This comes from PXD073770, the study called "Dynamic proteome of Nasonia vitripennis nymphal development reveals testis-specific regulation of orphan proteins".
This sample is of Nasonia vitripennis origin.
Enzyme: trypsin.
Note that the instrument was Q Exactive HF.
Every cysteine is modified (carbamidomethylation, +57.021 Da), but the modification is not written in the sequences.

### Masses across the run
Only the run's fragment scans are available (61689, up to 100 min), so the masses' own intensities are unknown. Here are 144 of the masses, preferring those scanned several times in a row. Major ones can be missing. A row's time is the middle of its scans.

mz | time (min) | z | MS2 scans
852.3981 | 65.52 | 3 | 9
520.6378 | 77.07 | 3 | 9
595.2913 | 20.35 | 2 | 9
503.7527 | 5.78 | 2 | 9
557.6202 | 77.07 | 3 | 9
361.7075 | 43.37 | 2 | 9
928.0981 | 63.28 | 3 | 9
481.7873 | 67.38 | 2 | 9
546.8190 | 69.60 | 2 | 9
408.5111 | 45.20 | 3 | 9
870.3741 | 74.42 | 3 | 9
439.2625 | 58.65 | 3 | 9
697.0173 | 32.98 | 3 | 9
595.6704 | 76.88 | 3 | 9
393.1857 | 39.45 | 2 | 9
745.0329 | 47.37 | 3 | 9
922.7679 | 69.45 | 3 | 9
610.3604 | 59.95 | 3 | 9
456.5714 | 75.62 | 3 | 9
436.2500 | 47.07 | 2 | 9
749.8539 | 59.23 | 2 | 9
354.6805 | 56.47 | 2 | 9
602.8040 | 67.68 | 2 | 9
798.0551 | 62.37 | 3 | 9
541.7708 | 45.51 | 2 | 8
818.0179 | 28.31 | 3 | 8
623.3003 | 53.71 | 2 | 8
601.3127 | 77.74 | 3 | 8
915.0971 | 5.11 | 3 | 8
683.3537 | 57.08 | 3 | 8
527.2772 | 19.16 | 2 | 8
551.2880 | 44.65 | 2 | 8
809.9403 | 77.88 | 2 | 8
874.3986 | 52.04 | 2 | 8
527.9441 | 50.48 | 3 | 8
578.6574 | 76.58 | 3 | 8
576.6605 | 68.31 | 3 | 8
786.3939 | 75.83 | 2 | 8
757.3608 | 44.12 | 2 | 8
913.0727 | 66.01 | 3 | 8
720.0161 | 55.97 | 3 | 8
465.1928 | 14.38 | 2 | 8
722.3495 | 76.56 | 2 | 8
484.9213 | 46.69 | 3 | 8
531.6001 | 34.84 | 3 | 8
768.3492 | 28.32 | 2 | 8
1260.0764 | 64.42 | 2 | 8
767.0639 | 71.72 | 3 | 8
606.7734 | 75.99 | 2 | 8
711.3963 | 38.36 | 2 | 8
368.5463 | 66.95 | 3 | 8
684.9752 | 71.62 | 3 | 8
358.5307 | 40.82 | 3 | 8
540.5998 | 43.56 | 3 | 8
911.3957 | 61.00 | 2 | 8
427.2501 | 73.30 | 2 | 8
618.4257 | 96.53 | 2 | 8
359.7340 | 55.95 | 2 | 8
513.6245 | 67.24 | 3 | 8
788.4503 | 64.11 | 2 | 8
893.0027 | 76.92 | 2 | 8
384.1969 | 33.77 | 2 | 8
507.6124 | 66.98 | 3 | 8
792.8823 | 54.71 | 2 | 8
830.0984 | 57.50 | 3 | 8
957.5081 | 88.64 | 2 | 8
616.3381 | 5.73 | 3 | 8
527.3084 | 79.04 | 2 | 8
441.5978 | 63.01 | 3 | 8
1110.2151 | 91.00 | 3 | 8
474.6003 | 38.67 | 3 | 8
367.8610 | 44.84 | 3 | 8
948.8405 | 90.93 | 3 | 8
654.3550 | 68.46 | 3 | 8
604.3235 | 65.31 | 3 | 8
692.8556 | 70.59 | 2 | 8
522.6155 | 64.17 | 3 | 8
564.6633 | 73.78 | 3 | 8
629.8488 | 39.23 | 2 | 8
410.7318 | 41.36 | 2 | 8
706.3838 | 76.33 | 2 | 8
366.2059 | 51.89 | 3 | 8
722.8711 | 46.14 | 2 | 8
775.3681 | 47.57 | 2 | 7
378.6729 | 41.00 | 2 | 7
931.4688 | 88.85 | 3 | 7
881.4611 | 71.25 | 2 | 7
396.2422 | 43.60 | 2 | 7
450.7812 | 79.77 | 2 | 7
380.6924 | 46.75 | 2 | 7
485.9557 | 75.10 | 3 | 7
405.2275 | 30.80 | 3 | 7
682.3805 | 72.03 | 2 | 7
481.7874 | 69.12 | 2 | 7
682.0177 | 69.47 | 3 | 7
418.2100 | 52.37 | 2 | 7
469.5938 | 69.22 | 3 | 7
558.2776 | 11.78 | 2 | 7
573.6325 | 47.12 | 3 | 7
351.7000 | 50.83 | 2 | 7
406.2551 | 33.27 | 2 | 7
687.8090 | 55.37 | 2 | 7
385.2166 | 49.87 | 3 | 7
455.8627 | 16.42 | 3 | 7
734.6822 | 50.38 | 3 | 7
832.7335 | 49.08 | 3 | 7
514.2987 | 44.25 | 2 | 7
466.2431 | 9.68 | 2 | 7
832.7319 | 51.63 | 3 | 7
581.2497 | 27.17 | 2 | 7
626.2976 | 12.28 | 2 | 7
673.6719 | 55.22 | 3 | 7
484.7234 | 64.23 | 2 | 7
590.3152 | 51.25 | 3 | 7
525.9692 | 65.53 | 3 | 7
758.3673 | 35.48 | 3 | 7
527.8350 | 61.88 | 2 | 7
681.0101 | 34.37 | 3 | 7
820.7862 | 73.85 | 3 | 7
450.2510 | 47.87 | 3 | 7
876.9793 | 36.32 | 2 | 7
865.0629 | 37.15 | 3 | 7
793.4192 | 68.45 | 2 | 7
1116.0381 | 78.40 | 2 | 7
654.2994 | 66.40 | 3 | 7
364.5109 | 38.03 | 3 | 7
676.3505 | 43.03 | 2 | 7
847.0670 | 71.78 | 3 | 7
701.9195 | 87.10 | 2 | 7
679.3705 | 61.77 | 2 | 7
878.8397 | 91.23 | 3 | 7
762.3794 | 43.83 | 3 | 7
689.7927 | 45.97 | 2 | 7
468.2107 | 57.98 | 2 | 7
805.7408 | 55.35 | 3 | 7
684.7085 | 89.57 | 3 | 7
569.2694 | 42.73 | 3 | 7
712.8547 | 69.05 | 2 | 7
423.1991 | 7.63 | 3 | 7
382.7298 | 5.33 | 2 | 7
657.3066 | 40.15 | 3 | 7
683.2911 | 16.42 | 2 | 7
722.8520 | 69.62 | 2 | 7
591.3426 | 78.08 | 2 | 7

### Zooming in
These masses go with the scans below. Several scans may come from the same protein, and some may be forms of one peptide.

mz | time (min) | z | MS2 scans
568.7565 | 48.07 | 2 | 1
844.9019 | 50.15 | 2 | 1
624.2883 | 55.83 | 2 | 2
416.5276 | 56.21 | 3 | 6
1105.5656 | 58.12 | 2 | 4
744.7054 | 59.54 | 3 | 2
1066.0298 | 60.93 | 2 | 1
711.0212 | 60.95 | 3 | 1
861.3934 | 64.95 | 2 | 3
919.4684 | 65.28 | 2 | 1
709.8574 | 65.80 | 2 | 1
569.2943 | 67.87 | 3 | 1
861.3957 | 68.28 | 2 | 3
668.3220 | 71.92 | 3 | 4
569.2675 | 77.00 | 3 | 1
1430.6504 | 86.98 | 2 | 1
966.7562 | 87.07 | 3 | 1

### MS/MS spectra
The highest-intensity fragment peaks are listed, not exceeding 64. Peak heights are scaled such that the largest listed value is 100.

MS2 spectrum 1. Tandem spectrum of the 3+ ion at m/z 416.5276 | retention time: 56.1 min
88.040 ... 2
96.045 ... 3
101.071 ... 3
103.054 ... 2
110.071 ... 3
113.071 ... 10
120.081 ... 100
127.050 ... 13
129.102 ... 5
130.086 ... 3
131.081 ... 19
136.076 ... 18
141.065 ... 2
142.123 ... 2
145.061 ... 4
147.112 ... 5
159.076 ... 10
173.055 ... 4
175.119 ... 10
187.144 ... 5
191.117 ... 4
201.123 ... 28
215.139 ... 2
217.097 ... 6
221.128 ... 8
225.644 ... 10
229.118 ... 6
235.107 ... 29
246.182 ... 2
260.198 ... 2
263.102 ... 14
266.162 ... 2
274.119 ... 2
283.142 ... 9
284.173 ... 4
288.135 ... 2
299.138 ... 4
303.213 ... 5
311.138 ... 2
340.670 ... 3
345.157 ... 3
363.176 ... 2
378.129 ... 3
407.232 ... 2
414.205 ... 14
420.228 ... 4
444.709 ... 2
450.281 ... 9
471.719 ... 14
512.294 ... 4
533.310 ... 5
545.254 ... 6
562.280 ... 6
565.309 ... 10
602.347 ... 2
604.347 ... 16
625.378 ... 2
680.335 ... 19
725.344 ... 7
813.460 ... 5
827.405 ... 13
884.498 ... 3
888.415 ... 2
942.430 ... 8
Ions assigned: 120.08: imm F, 235.11: internal-FD-CO, 131.08: a2, 680.34: y5, 414.21: y6 2+, 471.72: y7 2+, 263.10: internal-FD, 827.41: y6, 565.31: y4, 159.08: b2, 175.12: y1, 225.64: y3 2+, 450.28: y3, 942.43: y7, 545.25: y8 2+, 303.21: y2, 340.67: y5 2+, 378.13: internal-DFD, 141.07: b2-H2O, 88.04: imm D, 288.14: b3-H2O
Possible identities: {"GTFDFDDFKR": "99%"}
Protein: Elongation factor 1-gamma (103316711, A0A7M7H607)

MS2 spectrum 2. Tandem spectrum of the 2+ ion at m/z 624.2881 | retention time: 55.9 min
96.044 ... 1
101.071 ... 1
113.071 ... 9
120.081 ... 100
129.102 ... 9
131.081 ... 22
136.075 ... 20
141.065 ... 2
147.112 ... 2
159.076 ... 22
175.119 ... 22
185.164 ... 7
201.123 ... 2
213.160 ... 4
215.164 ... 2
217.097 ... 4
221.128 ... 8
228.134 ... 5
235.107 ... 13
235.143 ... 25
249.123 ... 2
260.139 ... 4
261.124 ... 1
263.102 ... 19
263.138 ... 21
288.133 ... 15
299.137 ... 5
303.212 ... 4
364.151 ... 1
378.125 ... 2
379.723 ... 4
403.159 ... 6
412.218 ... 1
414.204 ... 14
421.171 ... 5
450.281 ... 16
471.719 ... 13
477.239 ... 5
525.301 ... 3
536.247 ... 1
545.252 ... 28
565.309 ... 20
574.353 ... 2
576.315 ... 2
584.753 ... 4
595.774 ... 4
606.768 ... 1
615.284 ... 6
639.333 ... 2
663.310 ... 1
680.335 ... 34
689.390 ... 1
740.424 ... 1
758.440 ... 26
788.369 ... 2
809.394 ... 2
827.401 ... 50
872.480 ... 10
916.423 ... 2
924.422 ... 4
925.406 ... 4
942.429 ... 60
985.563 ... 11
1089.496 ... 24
The same neutral mass as scan 1, in a different charge state and at about the same time. The peaks in common include that scan's y3, y4, y5, y6, y6 2+, y7, y7 2+ and y8 2+.
Ions assigned: 120.08: imm F, 942.43: y7, 827.40: y6, 680.34: y5, 545.25: y8 2+, 1089.50: y8, 175.12: y1, 131.08: a2, 159.08: b2, 565.31: y4, 263.10: internal-FD, 450.28: y3, 288.13: b3-H2O, 414.20: y6 2+, 235.11: internal-FD-CO, 471.72: y7 2+, 221.13: internal-TF-CO, 403.16: b4-H2O, 615.28: parent-H2O 2+, 421.17: b4, 925.41: y7-NH3, 595.77: y9 2+, 924.42: y7-H2O, 303.21: y2, 809.39: y6-H2O, 141.07: b2-H2O, 249.12: internal-TF, 378.13: internal-DFD, 663.31: y5-NH3, 364.15: internal-TFD, 536.25: y8-H2O 2+
Possible identities: {"GTFDFDDFKR": "99%"}
Protein: Elongation factor 1-gamma (103316711, A0A7M7H607)
Another precursor seems to contribute: YVINPSGGLISK, 2+, precursor 624.35. Ions: 147.11: y1, 263.14: b2, 574.35: y6, 758.44: y8, 872.48: y9, 985.56: y10

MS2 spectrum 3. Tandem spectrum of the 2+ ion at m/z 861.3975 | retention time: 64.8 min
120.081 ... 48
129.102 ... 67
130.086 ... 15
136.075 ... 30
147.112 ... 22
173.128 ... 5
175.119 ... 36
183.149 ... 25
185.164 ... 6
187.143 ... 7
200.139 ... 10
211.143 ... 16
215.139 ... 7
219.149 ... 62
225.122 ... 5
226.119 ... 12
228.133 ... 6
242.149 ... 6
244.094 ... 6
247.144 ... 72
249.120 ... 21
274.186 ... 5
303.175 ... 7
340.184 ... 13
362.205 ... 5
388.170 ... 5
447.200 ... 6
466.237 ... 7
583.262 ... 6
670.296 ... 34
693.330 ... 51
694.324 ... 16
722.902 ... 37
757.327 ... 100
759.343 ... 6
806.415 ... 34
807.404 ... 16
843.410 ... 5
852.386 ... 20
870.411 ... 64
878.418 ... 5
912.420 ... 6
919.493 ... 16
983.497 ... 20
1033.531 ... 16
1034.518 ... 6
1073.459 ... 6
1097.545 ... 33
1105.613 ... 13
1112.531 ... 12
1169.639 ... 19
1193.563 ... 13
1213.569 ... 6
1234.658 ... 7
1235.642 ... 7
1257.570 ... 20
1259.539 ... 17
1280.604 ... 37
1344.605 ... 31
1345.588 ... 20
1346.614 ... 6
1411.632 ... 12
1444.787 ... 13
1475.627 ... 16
Ions assigned: 757.33: y6, 247.14: b2, 870.41: y7, 219.15: a2, 693.33: y6-CH4SO, 120.08: imm F, 1280.60: y11-CH4SO, 175.12: y1, 806.42: y7-CH4SO, 670.30: y5, 1097.55: y9, 1344.61: y11, 136.08: imm Y, 983.50: y8, 1257.57: y10, 1475.63: y12, 919.49: y8-CH4SO, 1193.56: y10-CH4SO, 200.14: internal-NL-CO, 303.18: y2, 466.24: y3, 228.13: internal-NL, 447.20: b4-H2O
Possible identities: {"VFMSCNLISGM[Oxidation]YQR": "99%"}
Protein: Elongation factor 1-gamma (103316711, A0A7M7H607)

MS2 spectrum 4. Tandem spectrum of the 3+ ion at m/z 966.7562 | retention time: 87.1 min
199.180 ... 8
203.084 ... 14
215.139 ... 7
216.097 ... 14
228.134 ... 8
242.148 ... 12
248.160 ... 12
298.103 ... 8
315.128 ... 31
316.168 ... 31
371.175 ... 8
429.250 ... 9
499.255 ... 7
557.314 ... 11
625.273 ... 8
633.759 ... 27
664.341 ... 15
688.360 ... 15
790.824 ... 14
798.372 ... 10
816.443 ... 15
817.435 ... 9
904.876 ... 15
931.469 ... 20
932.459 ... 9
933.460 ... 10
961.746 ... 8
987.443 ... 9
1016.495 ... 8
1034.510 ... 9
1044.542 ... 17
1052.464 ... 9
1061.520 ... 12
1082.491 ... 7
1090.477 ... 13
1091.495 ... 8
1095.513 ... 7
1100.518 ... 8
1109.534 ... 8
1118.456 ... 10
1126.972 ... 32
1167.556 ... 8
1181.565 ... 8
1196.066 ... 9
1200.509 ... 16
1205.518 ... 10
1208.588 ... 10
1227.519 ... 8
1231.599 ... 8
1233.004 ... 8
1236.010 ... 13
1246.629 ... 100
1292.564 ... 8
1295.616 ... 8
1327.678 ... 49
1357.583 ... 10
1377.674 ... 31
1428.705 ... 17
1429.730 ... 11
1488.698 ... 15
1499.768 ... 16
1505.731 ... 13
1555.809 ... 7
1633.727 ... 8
Ions assigned: 1126.97: y17 2+, 315.13: b3, 316.17: internal-AFP, 1200.51: y18 2+, 1236.01: y19 2+, 1090.48: y8, 248.16: y2, 1205.52: y9, 1118.46: y17-NH3 2+, 798.37: y6, 429.25: internal-LAFP, 298.10: b3-NH3, 1016.50: b9, 1292.56: y20 2+, 1227.52: y19-NH3 2+, 371.18: internal-PLC, 1095.51: b10-H2O, 499.26: b5
Possible identities: {"GQELAFPLCPDWQIDYESYNWTK + a potassium ion in place of a proton (+37.956 Da) (site open)": "40%"}
Protein: Elongation factor 1-gamma (103316711, A0A7M7H607), if the peptide is right

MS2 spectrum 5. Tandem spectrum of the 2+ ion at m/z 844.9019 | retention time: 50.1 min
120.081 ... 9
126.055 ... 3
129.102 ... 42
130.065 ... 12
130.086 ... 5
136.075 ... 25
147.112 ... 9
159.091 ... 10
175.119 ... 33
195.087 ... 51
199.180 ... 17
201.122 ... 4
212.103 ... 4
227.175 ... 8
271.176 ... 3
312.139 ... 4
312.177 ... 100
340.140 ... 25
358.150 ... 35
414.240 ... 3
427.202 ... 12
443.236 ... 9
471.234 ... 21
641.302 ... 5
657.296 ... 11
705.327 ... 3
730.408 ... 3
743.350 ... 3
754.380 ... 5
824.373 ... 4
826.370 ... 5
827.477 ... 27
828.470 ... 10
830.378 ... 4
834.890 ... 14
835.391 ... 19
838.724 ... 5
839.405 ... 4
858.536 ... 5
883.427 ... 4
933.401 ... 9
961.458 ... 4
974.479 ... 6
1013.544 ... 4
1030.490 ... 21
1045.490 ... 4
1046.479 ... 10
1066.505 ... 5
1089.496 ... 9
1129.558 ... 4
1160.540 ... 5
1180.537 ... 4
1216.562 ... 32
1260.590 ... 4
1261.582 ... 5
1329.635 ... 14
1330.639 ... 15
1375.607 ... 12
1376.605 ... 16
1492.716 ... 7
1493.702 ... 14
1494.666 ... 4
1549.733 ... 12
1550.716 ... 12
Ions assigned: -
Possible identities: no peptide assigned

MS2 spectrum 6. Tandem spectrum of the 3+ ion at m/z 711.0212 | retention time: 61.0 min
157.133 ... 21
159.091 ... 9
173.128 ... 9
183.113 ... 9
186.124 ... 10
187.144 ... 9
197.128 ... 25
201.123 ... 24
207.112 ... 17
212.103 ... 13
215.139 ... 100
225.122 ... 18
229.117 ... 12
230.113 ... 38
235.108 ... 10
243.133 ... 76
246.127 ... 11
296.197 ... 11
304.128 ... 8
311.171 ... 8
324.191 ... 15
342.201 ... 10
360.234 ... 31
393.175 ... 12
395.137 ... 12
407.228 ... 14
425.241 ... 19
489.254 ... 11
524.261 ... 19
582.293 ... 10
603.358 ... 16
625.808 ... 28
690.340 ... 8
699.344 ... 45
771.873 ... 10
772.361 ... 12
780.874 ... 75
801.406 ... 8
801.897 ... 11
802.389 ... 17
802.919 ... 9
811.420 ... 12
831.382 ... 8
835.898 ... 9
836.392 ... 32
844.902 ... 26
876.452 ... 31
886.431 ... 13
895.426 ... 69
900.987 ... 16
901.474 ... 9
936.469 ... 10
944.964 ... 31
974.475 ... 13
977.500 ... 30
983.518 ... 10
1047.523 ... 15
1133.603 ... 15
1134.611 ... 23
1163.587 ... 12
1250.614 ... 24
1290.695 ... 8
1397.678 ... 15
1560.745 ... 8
Ions assigned: 215.14: a2, 243.13: b2, 780.87: y13 2+, 895.43: y15 2+, 699.34: y12 2+, 230.11: internal-TQ, 836.39: y14-NH3 2+, 360.23: y3, 876.45: y8, 944.96: y16 2+, 977.50: y9, 625.81: y11 2+, 844.90: y14 2+, 201.12: internal-VT, 1250.61: y11, 425.24: b4-H2O, 225.12: b2-H2O, 207.11: internal-FS-CO, 603.36: y5, 1397.68: y12, 324.19: b3-H2O, 212.10: internal-TQ-H2O, 886.43: y15-H2O 2+, 393.18: internal-TQY, 772.36: y13-NH3 2+, 1163.59: y10, 489.25: y9 2+, 235.11: internal-FS, 771.87: y13-H2O 2+, 582.29: y10 2+, 342.20: b3, 159.09: imm W, 173.13: internal-VT-CO, 183.11: internal-VT-H2O, 835.90: y14-H2O 2+, 1560.75: y13, 690.34: y12-H2O 2+
Possible identities: {"ELVTQYFSWTGTDKDGRK": "99%"}
Protein: Elongation factor 1-gamma (103316711, A0A7M7H607)

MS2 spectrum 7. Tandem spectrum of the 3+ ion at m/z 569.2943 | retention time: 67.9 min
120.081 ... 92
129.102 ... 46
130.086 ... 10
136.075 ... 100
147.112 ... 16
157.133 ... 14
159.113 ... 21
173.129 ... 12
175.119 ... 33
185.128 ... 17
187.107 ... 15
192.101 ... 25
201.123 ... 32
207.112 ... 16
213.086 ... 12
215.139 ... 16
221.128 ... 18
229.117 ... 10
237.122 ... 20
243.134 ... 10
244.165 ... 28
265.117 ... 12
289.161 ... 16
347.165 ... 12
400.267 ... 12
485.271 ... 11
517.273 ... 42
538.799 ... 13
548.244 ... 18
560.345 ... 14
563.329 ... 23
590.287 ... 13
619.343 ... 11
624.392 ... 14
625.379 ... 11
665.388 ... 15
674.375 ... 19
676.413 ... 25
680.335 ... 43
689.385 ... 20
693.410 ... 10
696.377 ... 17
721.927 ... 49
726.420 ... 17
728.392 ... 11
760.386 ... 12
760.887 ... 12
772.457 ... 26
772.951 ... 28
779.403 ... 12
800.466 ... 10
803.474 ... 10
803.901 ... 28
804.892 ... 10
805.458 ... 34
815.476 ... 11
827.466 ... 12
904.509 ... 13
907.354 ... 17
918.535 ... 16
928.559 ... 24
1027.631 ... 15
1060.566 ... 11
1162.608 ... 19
Ions assigned: 136.08: imm Y, 129.10: y1-H2O, 805.46: y6, 803.90: y13 2+, 244.17: y2, 676.41: y5, 563.33: y4, 159.11: a2, 1162.61: y9, 147.11: y1, 918.54: y7, 187.11: b2, 400.27: y3, 760.89: y12 2+ 13C, 760.39: y12 2+, 130.09: y1-NH3
Possible identities: {"VSDLEDELELYRPK": "99%"}
Protein: RILP-like protein homolog (100116097, A0A7M7G9Q2)

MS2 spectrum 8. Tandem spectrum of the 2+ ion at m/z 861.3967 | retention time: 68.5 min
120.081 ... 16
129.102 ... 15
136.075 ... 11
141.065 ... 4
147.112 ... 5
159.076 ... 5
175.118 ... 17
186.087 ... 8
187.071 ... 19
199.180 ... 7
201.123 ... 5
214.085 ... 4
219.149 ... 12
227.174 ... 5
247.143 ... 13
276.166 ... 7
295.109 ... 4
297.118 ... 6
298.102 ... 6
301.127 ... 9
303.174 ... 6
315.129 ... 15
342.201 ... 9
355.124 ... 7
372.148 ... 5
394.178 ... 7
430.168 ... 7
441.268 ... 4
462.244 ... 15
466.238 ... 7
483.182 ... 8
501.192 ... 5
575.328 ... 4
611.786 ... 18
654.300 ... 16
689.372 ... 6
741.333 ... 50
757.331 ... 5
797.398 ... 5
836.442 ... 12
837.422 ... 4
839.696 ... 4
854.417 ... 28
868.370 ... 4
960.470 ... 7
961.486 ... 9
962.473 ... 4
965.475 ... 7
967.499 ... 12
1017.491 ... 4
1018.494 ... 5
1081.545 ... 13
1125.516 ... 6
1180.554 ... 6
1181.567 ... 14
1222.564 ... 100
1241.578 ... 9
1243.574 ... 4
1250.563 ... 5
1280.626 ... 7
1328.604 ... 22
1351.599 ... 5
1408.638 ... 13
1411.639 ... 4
Same precursor as scan 3, but 4 min later. A modification may sit on another residue here, which would move the fragments between the two sites. The peaks in common include that scan's b2, y1, y2 and y3.
Ions assigned: 741.33: y6, 854.42: y7, 1328.60: y11, 175.12: y1, 120.08: imm F, 654.30: y5, 1081.55: y9, 247.14: b2, 967.50: y8, 219.15: a2, 136.08: imm Y, 1241.58: y10, 466.24: y3, 394.18: b3, 303.17: y2, 1411.64: y12-CH4SO, 868.37: b7
Possible identities: {"VFM[Oxidation]SCNLISGMYQR": "99%"}
Protein: Elongation factor 1-gamma (103316711, A0A7M7H607)
Another precursor seems to contribute: GEQGEPCEFNIWTR, 2+, precursor 861.88. Ions: 187.07: b2, 276.17: y2, 315.13: b3, 372.15: b4, 462.24: y3, 501.19: b5, 575.33: y4, 689.37: y5, 836.44: y6, 965.48: y7, 1125.52: y8, 1222.56: y9, 1351.60: y10

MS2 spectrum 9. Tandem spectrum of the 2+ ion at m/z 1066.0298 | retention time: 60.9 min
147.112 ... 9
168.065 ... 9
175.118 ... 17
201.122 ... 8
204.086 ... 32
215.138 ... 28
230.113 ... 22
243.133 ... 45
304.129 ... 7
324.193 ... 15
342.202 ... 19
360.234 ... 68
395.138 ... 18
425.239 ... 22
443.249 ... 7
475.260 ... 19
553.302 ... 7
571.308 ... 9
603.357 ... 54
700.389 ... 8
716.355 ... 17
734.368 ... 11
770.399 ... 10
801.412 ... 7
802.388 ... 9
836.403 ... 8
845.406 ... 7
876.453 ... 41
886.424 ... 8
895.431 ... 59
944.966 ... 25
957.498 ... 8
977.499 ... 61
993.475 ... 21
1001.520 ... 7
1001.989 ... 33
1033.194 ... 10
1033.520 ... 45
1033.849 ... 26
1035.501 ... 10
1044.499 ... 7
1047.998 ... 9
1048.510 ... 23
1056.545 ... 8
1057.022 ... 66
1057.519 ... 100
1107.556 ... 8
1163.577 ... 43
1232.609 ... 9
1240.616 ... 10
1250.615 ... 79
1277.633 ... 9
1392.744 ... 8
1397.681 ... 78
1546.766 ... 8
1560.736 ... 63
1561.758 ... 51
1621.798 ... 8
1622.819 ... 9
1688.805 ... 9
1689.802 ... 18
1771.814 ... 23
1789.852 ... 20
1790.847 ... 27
The same neutral mass as scan 6, at another charge and at about the same time. The peaks in common include scan 6's y8, y9, y10, y11, y12, y13, y15 2+ and y16 2+.
Ions assigned: 1057.52: parent-NH3 2+, 1250.62: y11, 1397.68: y12, 360.23: y3, 1057.02: parent-H2O 2+, 1560.74: y13, 977.50: y9, 895.43: y15 2+, 603.36: y5, 243.13: b2, 1163.58: y10, 876.45: y8, 215.14: a2, 1790.85: y15 13C, 944.97: y16 2+, 1771.81: b15, 230.11: internal-TQ, 425.24: b4-H2O, 1789.85: y15, 342.20: b3, 475.26: y4, 1689.80: y14 13C, 716.36: b6-H2O, 324.19: b3-H2O, 734.37: b6, 1688.81: y14, 571.31: b5, 147.11: y1, 1232.61: y11-H2O, 836.40: y14-NH3 2+, 201.12: internal-VT, 886.42: b15 2+, 801.41: y7-H2O, 553.30: b5-H2O, 443.25: b4
Possible identities: {"ELVTQYFSWTGTDKDGRK": "99%"}
Protein: Elongation factor 1-gamma (103316711, A0A7M7H607)

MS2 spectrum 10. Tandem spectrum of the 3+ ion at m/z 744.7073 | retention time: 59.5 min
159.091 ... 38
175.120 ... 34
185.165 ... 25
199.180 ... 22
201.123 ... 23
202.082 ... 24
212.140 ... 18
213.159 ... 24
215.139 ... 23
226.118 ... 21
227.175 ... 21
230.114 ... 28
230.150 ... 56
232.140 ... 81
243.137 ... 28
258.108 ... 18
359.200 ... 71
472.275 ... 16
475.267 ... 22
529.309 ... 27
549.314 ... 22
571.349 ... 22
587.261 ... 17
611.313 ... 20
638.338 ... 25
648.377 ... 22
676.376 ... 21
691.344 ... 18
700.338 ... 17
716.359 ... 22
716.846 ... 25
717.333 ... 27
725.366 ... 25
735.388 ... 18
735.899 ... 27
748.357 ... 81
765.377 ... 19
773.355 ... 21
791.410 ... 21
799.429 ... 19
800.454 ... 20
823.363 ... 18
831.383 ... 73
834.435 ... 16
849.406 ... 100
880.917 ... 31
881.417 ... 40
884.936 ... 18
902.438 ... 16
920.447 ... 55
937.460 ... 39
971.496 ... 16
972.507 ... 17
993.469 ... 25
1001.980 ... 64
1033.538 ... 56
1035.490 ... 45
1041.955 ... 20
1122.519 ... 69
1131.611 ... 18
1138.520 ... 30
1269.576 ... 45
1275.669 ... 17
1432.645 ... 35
Ions assigned: 849.41: y8, 748.36: y7, 232.14: y2, 831.38: y14 2+, 1122.52: y10, 1001.98: y17 2+, 230.15: b2, 1269.58: y11, 1035.49: y9, 881.42: y15 2+ 13C, 937.46: y16 2+, 159.09: imm W, 1432.65: y12, 175.12: y1, 880.92: y15 2+, 243.14: internal-EL, 230.11: internal-TQ, 185.17: internal-LV-CO, 993.47: y17-NH3 2+, 213.16: internal-LV, 215.14: internal-EL-CO, 201.12: internal-VT, 475.27: y4, 571.35: b5, 800.45: b7, 212.14: b2-H2O, 691.34: y6, 472.28: b4
Possible identities: {"TKELVTQYFSWTGTDKDGR": "90%"}
Protein: Elongation factor 1-gamma (103316711, A0A7M7H607)

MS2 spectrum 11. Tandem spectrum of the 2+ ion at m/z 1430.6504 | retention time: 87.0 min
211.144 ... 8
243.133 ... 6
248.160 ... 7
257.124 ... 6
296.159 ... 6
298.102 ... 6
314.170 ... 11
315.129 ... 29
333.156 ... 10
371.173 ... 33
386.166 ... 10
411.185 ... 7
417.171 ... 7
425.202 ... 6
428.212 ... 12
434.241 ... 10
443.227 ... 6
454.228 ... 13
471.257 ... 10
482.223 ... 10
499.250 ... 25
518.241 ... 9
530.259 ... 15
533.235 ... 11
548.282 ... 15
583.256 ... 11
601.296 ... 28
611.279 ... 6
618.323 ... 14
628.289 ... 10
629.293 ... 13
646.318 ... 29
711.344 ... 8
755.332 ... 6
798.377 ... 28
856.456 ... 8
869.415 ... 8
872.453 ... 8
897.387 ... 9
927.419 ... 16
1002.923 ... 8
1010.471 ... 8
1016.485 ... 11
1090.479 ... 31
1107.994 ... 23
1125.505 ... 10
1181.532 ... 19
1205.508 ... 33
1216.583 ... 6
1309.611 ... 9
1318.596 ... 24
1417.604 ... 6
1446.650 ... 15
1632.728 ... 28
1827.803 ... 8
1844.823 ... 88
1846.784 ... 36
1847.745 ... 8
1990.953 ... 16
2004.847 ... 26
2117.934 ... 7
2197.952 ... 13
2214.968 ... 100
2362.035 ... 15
Ions assigned: 2214.97: y17, 1844.82: y14, 1205.51: y9, 371.17: internal-PLC, 1090.48: y8, 646.32: b6, 315.13: b3, 1632.73: y12, 798.38: y6, 2004.85: y15, 499.25: b5, 1318.60: y10, 1107.99: y17 2+, 1181.53: y18 2+, 927.42: y7, 548.28: y4, 1446.65: y11, 2362.04: y18, 618.32: a6, 2197.95: y17-NH3, 629.29: b6-NH3, 428.21: b4, 1016.49: b9, 314.17: internal-ELA, 583.26: internal-PLCPD, 434.24: y3, 471.26: a5, 482.22: b5-NH3, 518.24: internal-FPLC, 856.46: b8, 1002.92: y15 2+, 711.34: y5, 211.14: internal-PL, 2117.93: y16, 248.16: y2, 411.19: b4-NH3, 296.16: internal-ELA-H2O, 243.13: internal-EL, 755.33: internal-PDWQID, 298.10: b3-NH3
Possible identities: {"GQELAFPLCPDWQIDYESYNWTK": "99%"}
Protein: Elongation factor 1-gamma (103316711, A0A7M7H607)

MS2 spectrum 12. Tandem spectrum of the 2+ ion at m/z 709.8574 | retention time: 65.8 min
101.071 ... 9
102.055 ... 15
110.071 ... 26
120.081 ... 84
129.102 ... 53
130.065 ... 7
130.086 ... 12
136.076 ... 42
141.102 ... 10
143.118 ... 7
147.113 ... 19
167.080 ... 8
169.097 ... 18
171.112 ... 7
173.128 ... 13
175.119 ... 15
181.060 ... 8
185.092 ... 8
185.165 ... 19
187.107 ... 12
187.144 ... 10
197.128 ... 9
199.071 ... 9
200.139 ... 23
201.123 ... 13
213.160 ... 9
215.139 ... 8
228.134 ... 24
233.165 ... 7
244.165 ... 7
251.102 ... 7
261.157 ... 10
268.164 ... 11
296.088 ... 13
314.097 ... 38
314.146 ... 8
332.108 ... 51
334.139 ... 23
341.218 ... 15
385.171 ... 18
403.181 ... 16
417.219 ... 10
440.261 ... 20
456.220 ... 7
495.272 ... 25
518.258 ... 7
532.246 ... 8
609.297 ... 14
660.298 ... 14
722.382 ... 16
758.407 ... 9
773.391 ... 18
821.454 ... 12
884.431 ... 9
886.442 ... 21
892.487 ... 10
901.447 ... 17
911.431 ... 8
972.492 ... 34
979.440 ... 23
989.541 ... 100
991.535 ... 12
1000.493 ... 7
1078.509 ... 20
Ions assigned: 120.08: imm F, 972.49: y8, 334.14: b3, 773.39: y6, 901.45: y7, 175.12: y1, 660.30: y5, 417.22: y3, 101.07: imm Q, 884.43: y7-NH3, 532.25: y4, 518.26: b5
Possible identities: {"ADFLAQLQDQNR": "99%"}
Protein: RILP-like protein homolog (100116097, A0A7M7G9Q2)
Another precursor seems to contribute: ESDVPAVLNSFNK, 2+, precursor 710.36. Ions: 147.11: y1, 261.16: y2, 332.11: b3, 609.30: y5, 722.38: y6, 821.45: y7, 892.49: y8, 989.54: y9

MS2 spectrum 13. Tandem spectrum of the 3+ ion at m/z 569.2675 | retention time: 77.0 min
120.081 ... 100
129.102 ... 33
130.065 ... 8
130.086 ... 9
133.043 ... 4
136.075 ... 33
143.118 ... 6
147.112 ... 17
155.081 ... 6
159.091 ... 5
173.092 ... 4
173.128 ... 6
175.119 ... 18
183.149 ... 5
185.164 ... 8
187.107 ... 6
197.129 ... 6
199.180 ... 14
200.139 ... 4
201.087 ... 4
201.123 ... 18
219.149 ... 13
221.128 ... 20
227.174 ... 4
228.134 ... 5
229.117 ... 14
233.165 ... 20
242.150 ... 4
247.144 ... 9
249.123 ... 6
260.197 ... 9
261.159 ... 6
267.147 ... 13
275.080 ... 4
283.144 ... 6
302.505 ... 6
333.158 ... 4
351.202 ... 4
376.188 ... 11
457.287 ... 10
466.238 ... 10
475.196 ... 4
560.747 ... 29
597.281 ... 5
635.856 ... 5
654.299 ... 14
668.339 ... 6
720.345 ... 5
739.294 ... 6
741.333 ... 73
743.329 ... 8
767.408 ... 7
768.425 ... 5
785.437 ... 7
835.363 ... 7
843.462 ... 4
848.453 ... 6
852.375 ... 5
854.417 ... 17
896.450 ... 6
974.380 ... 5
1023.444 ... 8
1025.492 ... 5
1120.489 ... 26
Relative to scan 8, the neutral mass is about 16.00 Da lighter. Shared peaks include that scan's b2, y1, y3, y5, y6 and y7. Shifted by that mass: scan 8's b7 to 852.38.
Ions assigned: 120.08: imm F, 741.33: y6, 136.08: imm Y, 201.12: internal-IS, 175.12: y1, 854.42: y7, 654.30: y5, 199.18: internal-LI-CO, 219.15: a2, 466.24: y3, 247.14: b2, 739.29: b6, 173.13: internal-IS-CO, 852.38: b7, 597.28: y4, 228.13: internal-NL, 200.14: internal-NL-CO, 133.04: imm C(cam), 227.17: internal-LI, 275.08: internal-CN, 475.20: internal-SCNL
Possible identities: {"VFMSCNLISGMYQR": "99%"}
Protein: Elongation factor 1-gamma (103316711, A0A7M7H607)

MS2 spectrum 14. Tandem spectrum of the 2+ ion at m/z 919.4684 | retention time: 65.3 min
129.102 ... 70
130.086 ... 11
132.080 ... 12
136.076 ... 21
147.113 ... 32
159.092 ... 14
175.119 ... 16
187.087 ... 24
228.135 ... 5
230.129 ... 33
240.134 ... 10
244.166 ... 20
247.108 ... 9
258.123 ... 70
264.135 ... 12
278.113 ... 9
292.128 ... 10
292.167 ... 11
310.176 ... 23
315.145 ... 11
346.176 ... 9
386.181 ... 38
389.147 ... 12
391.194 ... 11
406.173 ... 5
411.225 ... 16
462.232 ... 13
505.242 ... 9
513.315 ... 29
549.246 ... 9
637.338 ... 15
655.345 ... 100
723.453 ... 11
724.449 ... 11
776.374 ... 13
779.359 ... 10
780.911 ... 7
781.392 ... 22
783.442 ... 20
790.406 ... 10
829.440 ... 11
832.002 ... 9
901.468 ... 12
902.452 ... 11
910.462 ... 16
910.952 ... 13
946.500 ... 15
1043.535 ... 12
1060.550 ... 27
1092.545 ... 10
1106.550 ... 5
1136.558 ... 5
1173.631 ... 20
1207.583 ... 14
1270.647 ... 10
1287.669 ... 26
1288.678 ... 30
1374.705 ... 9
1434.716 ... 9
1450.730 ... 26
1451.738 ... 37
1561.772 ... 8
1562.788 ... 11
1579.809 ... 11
Ions assigned: -
Possible identities: no peptide assigned
A peptide near this m/z would explain some peaks: AWQYNLNYKPFTYK, 2+, precursor 918.46. Ions: 147.11: y1, 258.12: b2, 310.18: y2, 386.18: b3, 411.23: y3, 549.25: b4, 655.35: y5, 776.37: b6, 783.44: y6, 946.50: y7, 1060.55: y8, 1173.63: y9, 1287.67: y10, 1450.73: y11

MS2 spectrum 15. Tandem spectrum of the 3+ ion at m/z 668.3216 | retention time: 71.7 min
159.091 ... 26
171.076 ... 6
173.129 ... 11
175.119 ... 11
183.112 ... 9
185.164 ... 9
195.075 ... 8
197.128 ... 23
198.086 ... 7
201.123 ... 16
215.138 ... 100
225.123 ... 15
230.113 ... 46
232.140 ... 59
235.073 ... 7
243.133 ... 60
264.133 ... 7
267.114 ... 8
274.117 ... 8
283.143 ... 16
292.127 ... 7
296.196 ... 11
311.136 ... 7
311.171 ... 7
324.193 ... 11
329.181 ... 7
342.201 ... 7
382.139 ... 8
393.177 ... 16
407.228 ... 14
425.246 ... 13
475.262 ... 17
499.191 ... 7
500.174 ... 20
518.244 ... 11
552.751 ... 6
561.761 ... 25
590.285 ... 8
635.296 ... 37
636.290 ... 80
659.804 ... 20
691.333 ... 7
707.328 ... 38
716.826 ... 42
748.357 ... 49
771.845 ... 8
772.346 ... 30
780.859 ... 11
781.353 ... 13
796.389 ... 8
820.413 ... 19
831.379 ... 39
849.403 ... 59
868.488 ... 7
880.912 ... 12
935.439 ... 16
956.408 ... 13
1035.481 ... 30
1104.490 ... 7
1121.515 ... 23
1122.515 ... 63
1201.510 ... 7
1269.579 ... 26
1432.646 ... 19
Relative to scan 6, the neutral mass is about 128.10 Da lighter. Shared peaks include that scan's b2 and b3. Shifted by that mass: that scan's y3 to 232.14 (y2 here), y5 to 475.26 (y4 here), y8 to 748.36 (y7 here), y9 to 849.40 (y8 here), y10 to 1035.48 (y9 here).
Ions assigned: 215.14: a2, 1122.52: y10, 243.13: b2, 849.40: y8, 232.14: y2, 748.36: y7, 230.11: internal-TQ, 716.83: y12 2+, 831.38: y14 2+, 635.30: y11 2+, 1035.48: y9, 772.35: y13-NH3 2+, 159.09: imm W, 1269.58: y11, 561.76: y10 2+, 1432.65: y12, 475.26: y4, 283.14: internal-YF-CO, 201.12: internal-VT, 393.18: internal-TQY, 225.12: b2-H2O, 880.91: y15 2+, 324.19: b3-H2O, 518.24: y9 2+, 175.12: y1, 173.13: internal-VT-CO, 780.86: y13 2+, 183.11: internal-VT-H2O, 590.29: y5, 771.85: y13-H2O 2+, 274.12: internal-SW, 264.13: internal-QY-CO, 342.20: b3, 329.18: internal-VTQ, 691.33: y6, 311.17: internal-VTQ-H2O, 292.13: internal-QY, 311.14: internal-YF, 552.75: y10-H2O 2+
Possible identities: {"ELVTQYFSWTGTDKDGR": "99%"}
Protein: Elongation factor 1-gamma (103316711, A0A7M7H607)
Another precursor seems to contribute: QSWDLAPFCGR, 2+, precursor 668.81. Ions: 636.29: y5, 707.33: y6, 820.41: y7, 935.44: y8, 1121.52: y9

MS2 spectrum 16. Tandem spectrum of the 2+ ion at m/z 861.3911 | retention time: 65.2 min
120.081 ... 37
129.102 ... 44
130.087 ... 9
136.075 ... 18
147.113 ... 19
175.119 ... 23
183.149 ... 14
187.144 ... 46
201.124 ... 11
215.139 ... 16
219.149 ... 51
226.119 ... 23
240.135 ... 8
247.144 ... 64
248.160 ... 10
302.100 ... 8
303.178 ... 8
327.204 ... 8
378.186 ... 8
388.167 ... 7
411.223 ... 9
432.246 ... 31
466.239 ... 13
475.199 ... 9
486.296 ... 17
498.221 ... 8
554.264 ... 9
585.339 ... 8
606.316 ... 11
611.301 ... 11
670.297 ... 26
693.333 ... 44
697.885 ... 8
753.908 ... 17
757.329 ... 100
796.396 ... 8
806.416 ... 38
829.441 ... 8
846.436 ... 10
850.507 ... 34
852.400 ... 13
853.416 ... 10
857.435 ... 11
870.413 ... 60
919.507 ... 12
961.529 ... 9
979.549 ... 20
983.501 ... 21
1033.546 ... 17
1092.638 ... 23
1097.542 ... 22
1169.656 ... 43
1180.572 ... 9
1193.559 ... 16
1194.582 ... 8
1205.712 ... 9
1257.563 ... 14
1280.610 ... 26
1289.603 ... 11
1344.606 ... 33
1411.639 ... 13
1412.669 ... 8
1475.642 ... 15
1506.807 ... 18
The same precursor as scan 8, but 3 min earlier. A modification may sit on another residue here, which would move the fragments between the two sites. The peaks in common include that scan's b2, y1, y2 and y3.
Ions assigned: 757.33: y6, 247.14: b2, 870.41: y7, 219.15: a2, 693.33: y6-CH4SO, 806.42: y7-CH4SO, 120.08: imm F, 1344.61: y11, 670.30: y5, 1280.61: y11-CH4SO, 175.12: y1, 1097.54: y9, 983.50: y8, 136.08: imm Y, 1033.55: y9-CH4SO, 1475.64: y12, 1257.56: y10, 1411.64: y12-CH4SO, 466.24: y3, 201.12: internal-IS, 475.20: internal-SCNL, 303.18: y2, 378.19: b3, 388.17: internal-CNL
Possible identities: {"VFMSCNLISGM[Oxidation]YQR": "99%"}
Protein: Elongation factor 1-gamma (103316711, A0A7M7H607)

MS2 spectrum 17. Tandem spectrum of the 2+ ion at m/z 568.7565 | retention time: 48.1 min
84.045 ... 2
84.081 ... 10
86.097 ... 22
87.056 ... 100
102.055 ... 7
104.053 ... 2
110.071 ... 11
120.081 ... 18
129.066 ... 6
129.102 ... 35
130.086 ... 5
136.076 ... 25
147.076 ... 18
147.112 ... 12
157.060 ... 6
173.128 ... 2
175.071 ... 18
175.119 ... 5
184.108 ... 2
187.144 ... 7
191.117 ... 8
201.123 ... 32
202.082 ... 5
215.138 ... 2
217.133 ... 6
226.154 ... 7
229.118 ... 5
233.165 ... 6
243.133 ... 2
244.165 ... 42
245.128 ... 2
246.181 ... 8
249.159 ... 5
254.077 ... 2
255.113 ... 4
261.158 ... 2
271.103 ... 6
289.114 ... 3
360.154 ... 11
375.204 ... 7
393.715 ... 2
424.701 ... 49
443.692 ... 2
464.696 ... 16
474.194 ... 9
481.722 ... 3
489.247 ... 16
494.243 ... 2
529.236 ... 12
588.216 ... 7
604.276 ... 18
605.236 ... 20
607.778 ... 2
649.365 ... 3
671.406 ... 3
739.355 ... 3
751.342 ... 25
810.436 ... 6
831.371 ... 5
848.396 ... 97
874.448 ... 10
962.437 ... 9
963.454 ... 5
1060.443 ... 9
Ions assigned: 87.06: imm N, 848.40: y7, 424.70: y7 2+, 244.17: y2, 129.10: y1-H2O, 751.34: y6, 605.24: internal-PFDNM, 604.28: y5, 147.08: a2, 120.08: imm F, 175.07: b2, 489.25: y4, 147.11: y1, 360.15: internal-PFD, 84.08: imm K-NH3, 474.19: internal-NPFD, 962.44: y8, 226.15: y2-H2O, 375.20: y3, 157.06: b2-H2O, 217.13: internal-PF-CO, 271.10: b3-H2O, 130.09: y1-NH3, 202.08: internal-SN, 831.37: y7-NH3, 289.11: b3, 481.72: y8 2+, 245.13: internal-PF, 104.05: imm M
Possible identities: {"SSNPFDNMPK": "99%"}
Protein: Elongation factor 1-gamma (103316711, A0A7M7H607)

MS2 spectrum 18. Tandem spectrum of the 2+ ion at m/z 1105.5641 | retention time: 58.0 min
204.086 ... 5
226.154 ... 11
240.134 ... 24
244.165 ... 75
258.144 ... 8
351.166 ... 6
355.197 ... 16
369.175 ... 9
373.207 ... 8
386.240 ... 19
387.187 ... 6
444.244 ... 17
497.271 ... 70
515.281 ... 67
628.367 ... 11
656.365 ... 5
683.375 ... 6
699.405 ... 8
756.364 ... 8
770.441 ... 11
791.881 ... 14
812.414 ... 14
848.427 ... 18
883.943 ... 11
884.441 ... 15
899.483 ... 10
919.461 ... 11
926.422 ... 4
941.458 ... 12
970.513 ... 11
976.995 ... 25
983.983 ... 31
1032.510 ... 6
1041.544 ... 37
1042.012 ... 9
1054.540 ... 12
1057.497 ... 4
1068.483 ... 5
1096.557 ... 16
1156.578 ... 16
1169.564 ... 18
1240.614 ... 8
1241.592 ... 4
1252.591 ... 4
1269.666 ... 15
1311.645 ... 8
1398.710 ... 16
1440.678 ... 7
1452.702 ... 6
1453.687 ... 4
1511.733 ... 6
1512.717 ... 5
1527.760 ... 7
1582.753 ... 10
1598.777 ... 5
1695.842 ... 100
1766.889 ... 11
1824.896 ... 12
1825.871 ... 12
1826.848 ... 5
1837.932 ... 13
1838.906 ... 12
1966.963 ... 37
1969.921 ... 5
Ions assigned: 1695.84: b16, 244.17: y2, 497.27: b4-H2O, 515.28: b4, 1966.96: b19, 1041.54: y11, 983.98: b19 2+, 977.00: y19 2+, 240.13: b2-H2O, 386.24: b3, 848.43: b16 2+, 1169.56: b10, 444.24: y4, 1398.71: y14, 1096.56: parent-H2O 2+, 1156.58: y12, 355.20: y3-H2O, 1269.67: y13, 884.44: b17 2+ 13C, 812.41: b7, 791.88: b15 2+, 1837.93: b18, 1054.54: b9, 941.46: b8, 1824.90: y18, 970.51: y10, 1766.89: b17, 226.15: y2-H2O, 770.44: y8, 883.94: b17 2+, 919.46: b18 2+, 628.37: y6, 1582.75: b15, 899.48: y9, 369.18: internal-AAEP, 756.36: b14 2+, 1311.65: b12, 258.14: b2, 373.21: y3, 1240.61: b11, 699.41: y7, 1440.68: b13, 1527.76: y15, 1511.73: b14, 387.19: internal-EKE, 1032.51: b20 2+, 683.38: b6, 1598.78: y16
Possible identities: {"KEKEPAEELDAAEAALAAEPK": "99%"}
Protein: Elongation factor 1-gamma (103316711, A0A7M7H607)

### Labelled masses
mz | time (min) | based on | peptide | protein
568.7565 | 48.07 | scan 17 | SSNPFDNMPK | Elongation factor 1-gamma (A0A7M7H607)
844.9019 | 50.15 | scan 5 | unlabelled | -
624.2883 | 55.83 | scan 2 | GTFDFDDFKR | Elongation factor 1-gamma (A0A7M7H607)
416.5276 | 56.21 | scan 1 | GTFDFDDFKR | Elongation factor 1-gamma (A0A7M7H607)
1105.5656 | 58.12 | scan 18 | KEKEPAEELDAAEAALAAEPK | Elongation factor 1-gamma (A0A7M7H607)
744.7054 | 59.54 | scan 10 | TKELVTQYFSWTGTDKDGR | Elongation factor 1-gamma (A0A7M7H607)
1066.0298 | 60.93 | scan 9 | ELVTQYFSWTGTDKDGRK | Elongation factor 1-gamma (A0A7M7H607)
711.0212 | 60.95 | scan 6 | ELVTQYFSWTGTDKDGRK | Elongation factor 1-gamma (A0A7M7H607)
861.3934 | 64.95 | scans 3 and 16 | VFMSCNLISGM[Oxidation]YQR | Elongation factor 1-gamma (A0A7M7H607)
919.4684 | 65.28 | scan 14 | unlabelled | -
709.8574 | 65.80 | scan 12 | ADFLAQLQDQNR | RILP-like protein homolog (A0A7M7G9Q2)
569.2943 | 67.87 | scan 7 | VSDLEDELELYRPK | RILP-like protein homolog (A0A7M7G9Q2)
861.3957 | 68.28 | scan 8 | VFM[Oxidation]SCNLISGMYQR | Elongation factor 1-gamma (A0A7M7H607)
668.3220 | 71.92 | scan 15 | ELVTQYFSWTGTDKDGR | Elongation factor 1-gamma (A0A7M7H607)
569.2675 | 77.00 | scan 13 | VFMSCNLISGMYQR | Elongation factor 1-gamma (A0A7M7H607)
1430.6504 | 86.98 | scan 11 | GQELAFPLCPDWQIDYESYNWTK | Elongation factor 1-gamma (A0A7M7H607)
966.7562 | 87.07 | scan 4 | GQELAFPLCPDWQIDYESYNWTK plus a potassium ion in place of a proton (+37.956 Da), site not determined (only a guess) | Elongation factor 1-gamma (A0A7M7H607), if the peptide is right

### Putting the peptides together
- Scans 1, 2, 3, 6, 8, 9, 10, 11, 13, 15, 16, 17 and 18: 8 peptides of Elongation factor 1-gamma (103316711, A0A7M7H607). These scans cover residues 245-285, 324-337, 368-390 and 398-417 of its 425 residues. Scan 4 may belong here too.
- Scans 7 and 12: 2 peptides of RILP-like protein homolog (100116097, A0A7M7G9Q2). These scans cover residues 232-243 and 307-320 of its 396 residues.